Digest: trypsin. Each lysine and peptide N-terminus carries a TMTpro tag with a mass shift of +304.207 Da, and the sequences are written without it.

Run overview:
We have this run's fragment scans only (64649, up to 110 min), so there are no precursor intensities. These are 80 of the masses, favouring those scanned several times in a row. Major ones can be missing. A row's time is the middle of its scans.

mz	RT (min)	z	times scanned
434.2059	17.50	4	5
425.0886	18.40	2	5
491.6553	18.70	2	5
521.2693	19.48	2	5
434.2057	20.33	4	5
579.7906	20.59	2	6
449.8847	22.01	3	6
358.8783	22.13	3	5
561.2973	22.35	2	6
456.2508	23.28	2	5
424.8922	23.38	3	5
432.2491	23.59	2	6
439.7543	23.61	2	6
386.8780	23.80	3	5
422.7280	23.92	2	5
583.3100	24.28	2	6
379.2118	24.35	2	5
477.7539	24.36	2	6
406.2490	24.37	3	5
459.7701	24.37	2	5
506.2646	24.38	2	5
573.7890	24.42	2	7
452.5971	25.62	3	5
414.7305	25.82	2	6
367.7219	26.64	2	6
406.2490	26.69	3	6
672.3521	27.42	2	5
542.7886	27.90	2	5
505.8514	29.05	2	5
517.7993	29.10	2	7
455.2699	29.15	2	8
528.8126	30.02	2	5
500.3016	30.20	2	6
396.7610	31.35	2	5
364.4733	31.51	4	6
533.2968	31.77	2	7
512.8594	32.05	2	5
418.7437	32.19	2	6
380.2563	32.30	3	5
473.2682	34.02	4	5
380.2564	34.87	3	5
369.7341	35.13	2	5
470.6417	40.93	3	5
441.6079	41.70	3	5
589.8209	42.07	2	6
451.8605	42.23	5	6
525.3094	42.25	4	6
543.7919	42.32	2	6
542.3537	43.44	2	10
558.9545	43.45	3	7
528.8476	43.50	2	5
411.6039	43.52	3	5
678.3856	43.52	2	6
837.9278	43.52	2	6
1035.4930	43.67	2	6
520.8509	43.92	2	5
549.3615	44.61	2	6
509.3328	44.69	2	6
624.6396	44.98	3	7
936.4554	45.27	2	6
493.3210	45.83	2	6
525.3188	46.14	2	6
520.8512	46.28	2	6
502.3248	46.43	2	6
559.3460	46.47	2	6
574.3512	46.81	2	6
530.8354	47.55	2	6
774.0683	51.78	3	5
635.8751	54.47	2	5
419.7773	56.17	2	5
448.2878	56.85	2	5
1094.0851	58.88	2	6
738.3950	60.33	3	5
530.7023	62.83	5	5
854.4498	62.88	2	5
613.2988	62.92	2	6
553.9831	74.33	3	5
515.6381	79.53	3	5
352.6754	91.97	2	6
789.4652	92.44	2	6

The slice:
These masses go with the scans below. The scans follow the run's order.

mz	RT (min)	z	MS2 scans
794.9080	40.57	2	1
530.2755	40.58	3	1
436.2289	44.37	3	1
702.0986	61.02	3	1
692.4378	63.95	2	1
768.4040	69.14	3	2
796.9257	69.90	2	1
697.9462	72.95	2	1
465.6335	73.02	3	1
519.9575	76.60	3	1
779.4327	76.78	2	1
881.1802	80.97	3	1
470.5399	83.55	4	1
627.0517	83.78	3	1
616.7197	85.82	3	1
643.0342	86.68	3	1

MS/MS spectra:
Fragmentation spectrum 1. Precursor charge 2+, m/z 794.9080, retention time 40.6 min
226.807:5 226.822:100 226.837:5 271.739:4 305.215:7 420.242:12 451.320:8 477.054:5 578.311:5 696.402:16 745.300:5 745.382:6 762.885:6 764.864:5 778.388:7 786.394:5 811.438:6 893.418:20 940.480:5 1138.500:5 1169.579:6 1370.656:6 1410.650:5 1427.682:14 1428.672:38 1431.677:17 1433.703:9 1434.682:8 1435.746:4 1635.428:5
Assigned peaks: 451.320 is y(1) | 696.402 is y(3) | 811.438 is y(4) | 940.480 is y(5) | 1169.579 is y(8) | 420.242 is b(1) | 578.311 is b(3) | 778.388 is b(5) | 893.418 is b(6) | 1138.500 is b(8) | 786.394 is prec-17^2 | 305.215 is cleaved tag
First choice: DASAEDMNK
Certainty: 0.99
Runners-up: none in contention

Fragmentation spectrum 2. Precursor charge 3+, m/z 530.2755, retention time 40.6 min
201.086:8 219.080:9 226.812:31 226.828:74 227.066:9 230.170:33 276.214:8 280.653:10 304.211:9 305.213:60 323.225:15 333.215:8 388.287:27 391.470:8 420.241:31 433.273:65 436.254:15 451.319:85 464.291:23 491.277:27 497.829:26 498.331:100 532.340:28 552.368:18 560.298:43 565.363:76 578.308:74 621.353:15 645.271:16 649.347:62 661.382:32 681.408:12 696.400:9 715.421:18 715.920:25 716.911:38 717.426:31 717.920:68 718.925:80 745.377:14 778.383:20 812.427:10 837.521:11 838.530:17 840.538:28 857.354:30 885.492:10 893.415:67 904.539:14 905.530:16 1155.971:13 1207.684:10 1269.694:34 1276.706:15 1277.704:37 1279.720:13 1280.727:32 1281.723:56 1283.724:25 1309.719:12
The same neutral mass as scan 1, in a different charge state and at about the same time. Recurring here: scan 1's b(1), b(3), b(5), b(6), y(1) and y(3).
Assigned peaks: 451.319 is y(1) | 565.363 is y(2) | 696.400 is y(3) | 420.241 is b(1) | 491.277 is b(2) | 578.308 is b(3) | 649.347 is b(4) | 778.383 is b(5) | 893.415 is b(6) | 560.298 is b(3)-18 | 621.353 is a(4) | 305.213 is cleaved tag
First choice: DASAEDMNK
Certainty: 0.99
Runners-up: none in contention

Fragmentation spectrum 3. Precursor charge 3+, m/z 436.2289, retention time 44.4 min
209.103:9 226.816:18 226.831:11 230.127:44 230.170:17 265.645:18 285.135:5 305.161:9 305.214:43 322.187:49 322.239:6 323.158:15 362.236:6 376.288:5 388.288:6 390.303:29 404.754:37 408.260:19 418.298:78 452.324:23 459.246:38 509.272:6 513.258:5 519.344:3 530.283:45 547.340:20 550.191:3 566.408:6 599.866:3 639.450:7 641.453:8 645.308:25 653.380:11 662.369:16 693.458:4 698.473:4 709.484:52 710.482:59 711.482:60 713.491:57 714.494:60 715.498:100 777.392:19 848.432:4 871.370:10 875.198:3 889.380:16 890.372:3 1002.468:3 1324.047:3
Assigned peaks: 322.187 is y(2) | 459.246 is y(3) | 230.127 is y(3)^2 | 530.283 is y(4) | 265.645 is y(4)^2 | 645.308 is y(5) | 323.158 is y(5)^2 | 889.380 is y(7) | 418.298 is b(1) | 547.340 is b(2) | 662.369 is b(3) | 777.392 is b(4) | 848.432 is b(5) | 305.161 is y(2)-17 | 513.258 is y(4)-17 | 871.370 is y(7)-18 | 390.303 is a(1) | 519.344 is a(2) | 209.103 is internal AH | 285.135 is internal HF | 305.214 is cleaved tag
First choice: IEDN[+0.9840]AHFR
Certainty: 0.99
Runners-up: none in contention

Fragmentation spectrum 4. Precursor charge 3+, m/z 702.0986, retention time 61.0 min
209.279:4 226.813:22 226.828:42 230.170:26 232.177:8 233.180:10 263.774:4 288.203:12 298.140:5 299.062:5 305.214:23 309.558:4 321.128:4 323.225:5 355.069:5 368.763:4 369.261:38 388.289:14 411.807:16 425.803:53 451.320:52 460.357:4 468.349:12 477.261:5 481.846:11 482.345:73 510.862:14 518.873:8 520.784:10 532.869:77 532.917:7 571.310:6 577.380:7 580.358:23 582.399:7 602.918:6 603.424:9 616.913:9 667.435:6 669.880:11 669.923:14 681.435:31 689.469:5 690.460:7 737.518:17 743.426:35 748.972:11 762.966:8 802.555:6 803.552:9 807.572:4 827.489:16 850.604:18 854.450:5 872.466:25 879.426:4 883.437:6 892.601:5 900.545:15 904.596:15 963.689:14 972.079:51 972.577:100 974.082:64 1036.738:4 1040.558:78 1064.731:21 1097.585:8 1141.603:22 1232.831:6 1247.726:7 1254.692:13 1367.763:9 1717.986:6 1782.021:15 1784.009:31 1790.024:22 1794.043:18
Assigned peaks: 451.320 is y(1) | 580.358 is y(2) | 743.426 is y(3) | 872.466 is y(4) | 1040.558 is y(6) | 520.784 is y(6)^2 | 1141.603 is y(7) | 571.310 is y(7)^2 | 1254.692 is y(8) | 1367.763 is y(9) | 737.518 is b(1) | 369.261 is b(1)^2 | 850.604 is b(2) | 425.803 is b(2)^2 | 963.689 is b(3) | 482.345 is b(3)^2 | 1064.731 is b(4) | 532.869 is b(4)^2 | 1232.831 is b(6) | 616.913 is b(6)^2 | 681.435 is b(7)^2 | 762.966 is b(8)^2 | 827.489 is b(9)^2 | 854.450 is y(4)-18 | 1036.738 is a(4) | 298.140 is internal PAE | 305.214 is cleaved tag
First choice: KIITPAEYEK
Certainty: 0.99
Runners-up: none in contention

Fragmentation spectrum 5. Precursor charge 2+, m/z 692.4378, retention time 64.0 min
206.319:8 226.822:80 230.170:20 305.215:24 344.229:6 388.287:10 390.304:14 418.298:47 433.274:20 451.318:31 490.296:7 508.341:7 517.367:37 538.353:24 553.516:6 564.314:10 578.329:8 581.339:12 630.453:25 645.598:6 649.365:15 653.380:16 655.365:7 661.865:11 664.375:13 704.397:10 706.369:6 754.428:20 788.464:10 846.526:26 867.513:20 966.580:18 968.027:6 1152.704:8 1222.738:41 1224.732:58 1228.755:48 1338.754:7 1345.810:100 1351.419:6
Assigned peaks: 451.318 is y(1) | 538.353 is y(2) | 653.380 is y(3) | 754.428 is y(4) | 867.513 is y(5) | 966.580 is y(6) | 418.298 is b(1) | 517.367 is b(2) | 630.453 is b(3) | 846.526 is b(5) | 390.304 is a(1) | 305.215 is cleaved tag
First choice: LVLTDSK
Certainty: 0.99
Runners-up: none in contention

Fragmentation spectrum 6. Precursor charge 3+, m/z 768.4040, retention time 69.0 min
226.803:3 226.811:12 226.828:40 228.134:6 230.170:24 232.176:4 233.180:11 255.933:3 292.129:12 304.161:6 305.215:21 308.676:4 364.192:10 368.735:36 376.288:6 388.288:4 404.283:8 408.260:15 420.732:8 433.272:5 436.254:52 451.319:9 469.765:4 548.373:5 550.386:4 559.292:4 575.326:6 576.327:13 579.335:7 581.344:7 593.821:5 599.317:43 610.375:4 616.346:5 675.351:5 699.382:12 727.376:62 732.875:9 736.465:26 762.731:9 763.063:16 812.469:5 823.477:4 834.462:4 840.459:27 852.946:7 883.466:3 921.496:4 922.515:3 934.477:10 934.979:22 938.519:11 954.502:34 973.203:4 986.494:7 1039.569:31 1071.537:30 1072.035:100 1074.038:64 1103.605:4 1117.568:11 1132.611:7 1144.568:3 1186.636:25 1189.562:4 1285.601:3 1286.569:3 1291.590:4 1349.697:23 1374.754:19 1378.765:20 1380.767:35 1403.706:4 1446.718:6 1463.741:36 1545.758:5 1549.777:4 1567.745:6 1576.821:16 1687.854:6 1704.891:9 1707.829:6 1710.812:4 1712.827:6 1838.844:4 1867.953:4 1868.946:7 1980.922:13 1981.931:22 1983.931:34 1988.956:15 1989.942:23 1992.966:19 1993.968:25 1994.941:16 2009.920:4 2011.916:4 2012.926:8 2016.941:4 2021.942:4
Assigned peaks: 304.161 is y(2) | 736.465 is y(3) | 368.735 is y(3)^2 | 938.519 is y(5) | 469.765 is y(5)^2 | 1039.569 is y(6) | 1186.636 is y(7) | 593.821 is y(7)^2 | 1349.697 is y(8) | 675.351 is y(8)^2 | 1463.741 is y(9) | 1576.821 is y(10) | 1704.891 is y(11) | 852.946 is y(11)^2 | 1867.953 is y(12) | 934.477 is y(12)^2 | 436.254 is b(1) | 599.317 is b(2) | 727.376 is b(3) | 840.459 is b(4) | 954.502 is b(5) | 1117.568 is b(6) | 1567.745 is b(10) | 834.462 is y(4)-17 | 921.496 is y(5)-17 | 1446.718 is y(9)-17 | 1687.854 is y(11)-17 | 408.260 is a(1) | 699.382 is a(3) | 812.469 is a(4) | 762.731 is prec-17^3 | 305.215 is cleaved tag | 763.063 is prec-17^3+i | 934.979 is y(12)^2+i | 1868.946 is y(12)+i
First choice: MYQINYFTSDKER
Certainty: 0.99
Runners-up: none in contention

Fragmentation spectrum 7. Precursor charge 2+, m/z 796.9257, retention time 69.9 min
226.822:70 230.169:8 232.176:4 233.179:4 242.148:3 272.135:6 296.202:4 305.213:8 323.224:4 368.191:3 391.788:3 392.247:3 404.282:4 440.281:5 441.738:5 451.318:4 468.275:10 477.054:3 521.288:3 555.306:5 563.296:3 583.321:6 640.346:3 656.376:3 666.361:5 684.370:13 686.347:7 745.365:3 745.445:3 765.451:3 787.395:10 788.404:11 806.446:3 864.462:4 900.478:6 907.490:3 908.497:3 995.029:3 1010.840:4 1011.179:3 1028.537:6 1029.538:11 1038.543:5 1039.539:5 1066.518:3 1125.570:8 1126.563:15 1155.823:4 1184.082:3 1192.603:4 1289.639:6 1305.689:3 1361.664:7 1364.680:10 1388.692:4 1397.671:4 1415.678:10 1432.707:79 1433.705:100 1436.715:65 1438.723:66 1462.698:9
Assigned peaks: 806.446 is y(6) | 907.490 is y(7) | 1038.543 is y(8) | 1125.570 is y(9) | 468.275 is b(1) | 555.306 is b(2) | 686.347 is b(3) | 787.395 is b(4) | 900.478 is b(5) | 1028.537 is b(6) | 272.135 is y(2)-17 | 440.281 is a(1) | 788.404 is prec-17^2 | 305.213 is cleaved tag | 908.497 is y(7)+i | 1039.539 is y(8)+i
First choice: YSMTLQYLNR
Certainty: 0.90
Runners-up: none in contention

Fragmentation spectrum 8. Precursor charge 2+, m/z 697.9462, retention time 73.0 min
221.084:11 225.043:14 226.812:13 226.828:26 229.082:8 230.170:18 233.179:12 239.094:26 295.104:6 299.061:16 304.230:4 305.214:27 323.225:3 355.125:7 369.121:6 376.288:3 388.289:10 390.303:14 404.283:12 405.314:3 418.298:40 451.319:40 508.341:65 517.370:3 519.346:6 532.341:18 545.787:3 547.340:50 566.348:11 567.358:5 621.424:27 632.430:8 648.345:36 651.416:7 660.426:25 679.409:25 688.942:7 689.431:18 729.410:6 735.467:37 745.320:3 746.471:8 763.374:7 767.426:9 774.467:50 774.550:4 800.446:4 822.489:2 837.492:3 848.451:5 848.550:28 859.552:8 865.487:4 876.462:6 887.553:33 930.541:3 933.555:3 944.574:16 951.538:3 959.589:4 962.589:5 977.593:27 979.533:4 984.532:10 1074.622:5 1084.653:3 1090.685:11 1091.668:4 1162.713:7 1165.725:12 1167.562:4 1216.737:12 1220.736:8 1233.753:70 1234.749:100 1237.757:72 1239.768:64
Assigned peaks: 451.319 is y(1) | 508.341 is y(2) | 621.424 is y(3) | 735.467 is y(4) | 848.550 is y(5) | 977.593 is y(6) | 418.298 is b(1) | 547.340 is b(2) | 660.426 is b(3) | 774.467 is b(4) | 887.553 is b(5) | 944.574 is b(6) | 959.589 is y(6)-18 | 390.303 is a(1) | 519.346 is a(2) | 632.430 is a(3) | 746.471 is a(4) | 859.552 is a(5) | 688.942 is prec-18^2 | 689.431 is prec-17^2 | 305.214 is cleaved tag
First choice: IELNIGK
Certainty: 0.65
Runners-up: LELNLGK (0.35)
Leucine and isoleucine cannot be told apart here.

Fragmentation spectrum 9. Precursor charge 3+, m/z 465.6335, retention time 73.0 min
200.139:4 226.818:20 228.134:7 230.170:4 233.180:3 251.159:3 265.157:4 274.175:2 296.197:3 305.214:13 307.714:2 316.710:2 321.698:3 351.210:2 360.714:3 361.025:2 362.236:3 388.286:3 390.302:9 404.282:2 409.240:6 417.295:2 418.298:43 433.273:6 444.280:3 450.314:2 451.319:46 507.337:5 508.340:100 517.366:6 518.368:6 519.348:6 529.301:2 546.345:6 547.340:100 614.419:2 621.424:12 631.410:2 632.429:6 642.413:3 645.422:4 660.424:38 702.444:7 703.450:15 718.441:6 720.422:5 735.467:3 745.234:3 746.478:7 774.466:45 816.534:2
Assigned peaks: 451.319 is y(1) | 508.340 is y(2) | 621.424 is y(3) | 735.467 is y(4) | 418.298 is b(1) | 547.340 is b(2) | 660.424 is b(3) | 774.466 is b(4) | 718.441 is y(4)-17 | 642.413 is b(3)-18 | 390.302 is a(1) | 519.348 is a(2) | 632.429 is a(3) | 200.139 is internal LN-28 | 228.134 is internal LN | 305.214 is cleaved tag
First choice: IELNIGK
Certainty: 0.65
Runners-up: LELNLGK (0.35)
Leucine and isoleucine cannot be told apart here.

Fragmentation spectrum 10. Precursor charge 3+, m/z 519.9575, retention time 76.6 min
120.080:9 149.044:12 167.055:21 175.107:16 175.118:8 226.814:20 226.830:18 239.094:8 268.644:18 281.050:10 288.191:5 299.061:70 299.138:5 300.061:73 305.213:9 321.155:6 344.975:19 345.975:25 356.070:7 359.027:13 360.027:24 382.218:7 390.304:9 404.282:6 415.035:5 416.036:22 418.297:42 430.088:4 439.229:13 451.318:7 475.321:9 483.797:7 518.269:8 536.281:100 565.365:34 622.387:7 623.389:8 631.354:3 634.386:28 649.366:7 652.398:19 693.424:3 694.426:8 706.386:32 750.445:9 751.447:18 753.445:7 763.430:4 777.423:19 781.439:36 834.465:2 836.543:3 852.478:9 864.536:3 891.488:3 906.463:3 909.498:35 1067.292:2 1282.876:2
Assigned peaks: 175.118 is y(1) | 439.229 is y(3) | 536.281 is y(4) | 268.644 is y(4)^2 | 649.366 is y(5) | 706.386 is y(6) | 777.423 is y(7) | 906.463 is y(8) | 418.297 is b(1) | 565.365 is b(2) | 652.398 is b(3) | 781.439 is b(4) | 852.478 is b(5) | 909.498 is b(6) | 321.155 is y(2)-17 | 518.269 is y(4)-18 | 631.354 is y(5)-18 | 634.386 is b(3)-18 | 763.430 is b(4)-18 | 834.465 is b(5)-18 | 891.488 is b(6)-18 | 390.304 is a(1) | 753.445 is a(4) | 120.080 is immonium F | 305.213 is cleaved tag
First choice: LFSEAGLPTYR
Certainty: 0.99
Runners-up: none in contention

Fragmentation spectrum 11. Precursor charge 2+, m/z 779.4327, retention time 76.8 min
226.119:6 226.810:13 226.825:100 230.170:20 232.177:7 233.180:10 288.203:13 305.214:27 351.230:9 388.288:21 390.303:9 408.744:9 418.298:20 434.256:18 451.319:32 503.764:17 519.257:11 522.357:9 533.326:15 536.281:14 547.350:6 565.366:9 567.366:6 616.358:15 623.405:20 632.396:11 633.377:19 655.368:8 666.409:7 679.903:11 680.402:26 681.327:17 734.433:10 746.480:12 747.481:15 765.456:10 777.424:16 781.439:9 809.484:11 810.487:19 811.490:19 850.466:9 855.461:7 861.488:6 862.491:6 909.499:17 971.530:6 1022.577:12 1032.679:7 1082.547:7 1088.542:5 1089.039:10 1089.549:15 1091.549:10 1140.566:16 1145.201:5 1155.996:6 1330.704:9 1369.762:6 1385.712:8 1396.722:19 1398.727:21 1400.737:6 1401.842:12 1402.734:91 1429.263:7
The same neutral mass as scan 10, at another charge and at about the same time. Shared peaks include scan 10's b(1), b(2), b(4), b(6), y(4) and y(7).
Assigned peaks: 536.281 is y(4) | 777.424 is y(7) | 1140.566 is y(10) | 418.298 is b(1) | 565.366 is b(2) | 781.439 is b(4) | 909.499 is b(6) | 1022.577 is b(7) | 519.257 is y(4)-17 | 547.350 is b(2)-18 | 390.303 is a(1) | 305.214 is cleaved tag
First choice: LFSEAGLPTYR
Certainty: 0.90
Runners-up: none in contention

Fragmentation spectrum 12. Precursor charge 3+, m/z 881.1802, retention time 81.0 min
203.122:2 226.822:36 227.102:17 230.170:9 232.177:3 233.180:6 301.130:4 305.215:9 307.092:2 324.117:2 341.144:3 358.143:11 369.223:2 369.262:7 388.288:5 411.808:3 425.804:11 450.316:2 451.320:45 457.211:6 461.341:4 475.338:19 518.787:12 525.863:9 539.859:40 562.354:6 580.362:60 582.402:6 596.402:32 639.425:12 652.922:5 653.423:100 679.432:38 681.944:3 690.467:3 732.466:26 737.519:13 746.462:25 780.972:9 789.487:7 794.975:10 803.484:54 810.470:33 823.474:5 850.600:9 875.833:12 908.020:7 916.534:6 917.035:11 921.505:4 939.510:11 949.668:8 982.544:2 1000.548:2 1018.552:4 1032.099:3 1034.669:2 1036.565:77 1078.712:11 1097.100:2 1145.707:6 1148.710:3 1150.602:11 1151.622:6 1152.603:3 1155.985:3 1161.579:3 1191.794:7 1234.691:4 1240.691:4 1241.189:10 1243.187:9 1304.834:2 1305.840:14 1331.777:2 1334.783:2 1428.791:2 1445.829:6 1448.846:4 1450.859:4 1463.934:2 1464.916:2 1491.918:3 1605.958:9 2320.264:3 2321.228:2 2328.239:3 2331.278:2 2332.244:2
Assigned peaks: 451.320 is y(1) | 580.362 is y(2) | 679.432 is y(3) | 810.470 is y(4) | 939.510 is y(5) | 1036.565 is y(6) | 518.787 is y(6)^2 | 1150.602 is y(7) | 737.519 is b(1) | 369.262 is b(1)^2 | 850.600 is b(2) | 425.804 is b(2)^2 | 949.668 is b(3) | 475.338 is b(3)^2 | 1078.712 is b(4) | 539.859 is b(4)^2 | 1191.794 is b(5) | 596.402 is b(5)^2 | 1305.840 is b(6) | 653.423 is b(6)^2 | 1491.918 is b(7) | 746.462 is b(7)^2 | 1605.958 is b(8) | 803.484 is b(8)^2 | 916.534 is b(10)^2 | 562.354 is y(2)-18 | 921.505 is y(5)-18 | 1018.552 is y(6)-18 | 794.975 is b(8)-17^2 | 908.020 is b(10)-17^2 | 227.102 is internal PE | 301.130 is internal NW | 341.144 is internal NPE | 358.143 is internal PEM | 457.211 is internal PEMV | 305.215 is cleaved tag | 917.035 is b(10)^2+i
First choice: KIVELNWNPEMVEK
Certainty: 0.99
Runners-up: none in contention

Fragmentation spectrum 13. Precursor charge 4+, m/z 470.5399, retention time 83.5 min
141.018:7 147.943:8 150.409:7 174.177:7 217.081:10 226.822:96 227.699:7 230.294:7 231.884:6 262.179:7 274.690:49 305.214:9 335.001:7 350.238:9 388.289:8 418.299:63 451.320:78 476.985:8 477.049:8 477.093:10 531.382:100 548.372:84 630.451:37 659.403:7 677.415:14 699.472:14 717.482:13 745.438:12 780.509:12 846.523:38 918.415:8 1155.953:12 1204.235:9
Assigned peaks: 451.320 is y(1) | 548.372 is y(2) | 274.690 is y(2)^2 | 677.415 is y(3) | 418.299 is b(1) | 531.382 is b(2) | 630.451 is b(3) | 717.482 is b(4) | 846.523 is b(5) | 659.403 is y(3)-18 | 699.472 is b(4)-18 | 217.081 is internal SE | 305.214 is cleaved tag
First choice: LLVSELSGVEPK
Certainty: 0.99
Runners-up: none in contention

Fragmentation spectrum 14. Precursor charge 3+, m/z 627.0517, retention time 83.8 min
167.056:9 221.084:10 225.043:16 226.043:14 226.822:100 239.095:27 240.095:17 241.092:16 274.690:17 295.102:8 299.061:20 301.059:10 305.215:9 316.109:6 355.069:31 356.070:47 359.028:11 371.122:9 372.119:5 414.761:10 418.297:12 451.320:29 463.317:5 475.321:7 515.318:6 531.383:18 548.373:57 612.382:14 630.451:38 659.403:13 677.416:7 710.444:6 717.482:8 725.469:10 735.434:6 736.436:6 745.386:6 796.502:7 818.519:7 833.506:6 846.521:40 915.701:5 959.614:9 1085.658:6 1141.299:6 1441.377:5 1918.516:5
The same neutral mass as scan 13, at another charge and at about the same time. Shared peaks include that scan's b(2), b(3), b(4), b(5), y(1), y(2), y(2)^2 and y(3).
Assigned peaks: 451.320 is y(1) | 548.373 is y(2) | 274.690 is y(2)^2 | 677.416 is y(3) | 833.506 is y(5) | 418.297 is b(1) | 531.383 is b(2) | 630.451 is b(3) | 717.482 is b(4) | 846.521 is b(5) | 959.614 is b(6) | 659.403 is y(3)-18 | 1085.658 is b(8)-18 | 305.215 is cleaved tag
First choice: LLVSELSGVEPK
Certainty: 0.99
Runners-up: none in contention

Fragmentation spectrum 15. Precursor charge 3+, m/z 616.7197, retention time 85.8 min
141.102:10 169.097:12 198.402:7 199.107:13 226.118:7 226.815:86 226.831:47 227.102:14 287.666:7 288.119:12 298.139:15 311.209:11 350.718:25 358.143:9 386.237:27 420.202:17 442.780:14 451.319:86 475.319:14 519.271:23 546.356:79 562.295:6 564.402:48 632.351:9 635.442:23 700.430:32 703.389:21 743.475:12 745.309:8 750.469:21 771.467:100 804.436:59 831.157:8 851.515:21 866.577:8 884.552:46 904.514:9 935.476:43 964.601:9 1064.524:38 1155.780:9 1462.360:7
Assigned peaks: 451.319 is y(1) | 564.402 is y(2) | 635.442 is y(3) | 750.469 is y(4) | 851.515 is y(5) | 964.601 is y(6) | 475.319 is b(2) | 546.356 is b(3) | 700.430 is b(5) | 771.467 is b(6) | 884.552 is b(7) | 743.475 is a(6) | 141.102 is internal AP-28 | 169.097 is internal AP | 226.118 is internal APG | 288.119 is internal TDA
First choice: GIAPGAILTDALK
Certainty: 0.99
Runners-up: none in contention

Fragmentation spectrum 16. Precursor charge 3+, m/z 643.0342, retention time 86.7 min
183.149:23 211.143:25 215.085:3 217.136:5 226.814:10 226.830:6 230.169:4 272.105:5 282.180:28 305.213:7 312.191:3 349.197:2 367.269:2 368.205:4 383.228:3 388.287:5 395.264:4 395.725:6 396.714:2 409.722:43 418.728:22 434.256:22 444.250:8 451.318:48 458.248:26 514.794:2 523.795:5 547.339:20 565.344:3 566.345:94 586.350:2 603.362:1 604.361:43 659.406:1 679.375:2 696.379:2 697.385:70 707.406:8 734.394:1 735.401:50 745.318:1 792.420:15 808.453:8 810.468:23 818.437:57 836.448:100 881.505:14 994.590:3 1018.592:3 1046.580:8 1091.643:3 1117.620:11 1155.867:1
Assigned peaks: 451.318 is y(1) | 566.345 is y(2) | 697.385 is y(3) | 349.197 is y(3)^2 | 810.468 is y(4) | 881.505 is y(5) | 994.590 is y(6) | 1091.643 is y(7) | 434.256 is b(1) | 547.339 is b(2) | 604.361 is b(3) | 735.401 is b(4) | 836.448 is b(5) | 1046.580 is b(7) | 1117.620 is b(8) | 679.375 is y(3)-18 | 586.350 is b(3)-18 | 818.437 is b(5)-18 | 707.406 is a(4) | 808.453 is a(5) | 1018.592 is a(7) | 183.149 is internal PL-28 | 211.143 is internal PL | 282.180 is internal PLA | 312.191 is internal TPL | 383.228 is internal TPLA | 395.264 is internal PLAL | 305.213 is cleaved tag
First choice: EIGMTPLALMDK
Certainty: 0.99
Runners-up: none in contention

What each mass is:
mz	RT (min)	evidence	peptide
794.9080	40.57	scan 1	DASAEDMNK
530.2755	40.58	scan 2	DASAEDMNK
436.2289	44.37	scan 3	IEDN[+0.9840]AHFR
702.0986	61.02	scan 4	KIITPAEYEK
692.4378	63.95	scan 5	LVLTDSK
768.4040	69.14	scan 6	MYQINYFTSDKER
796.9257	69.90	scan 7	YSMTLQYLNR
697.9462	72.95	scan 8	IELNIGK (I or L uncertain)
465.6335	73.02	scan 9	IELNIGK (I or L uncertain)
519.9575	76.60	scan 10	LFSEAGLPTYR
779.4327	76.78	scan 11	LFSEAGLPTYR
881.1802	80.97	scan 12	KIVELNWNPEMVEK
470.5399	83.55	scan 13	LLVSELSGVEPK
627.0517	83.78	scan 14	LLVSELSGVEPK
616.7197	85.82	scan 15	GIAPGAILTDALK
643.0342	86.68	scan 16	EIGMTPLALMDK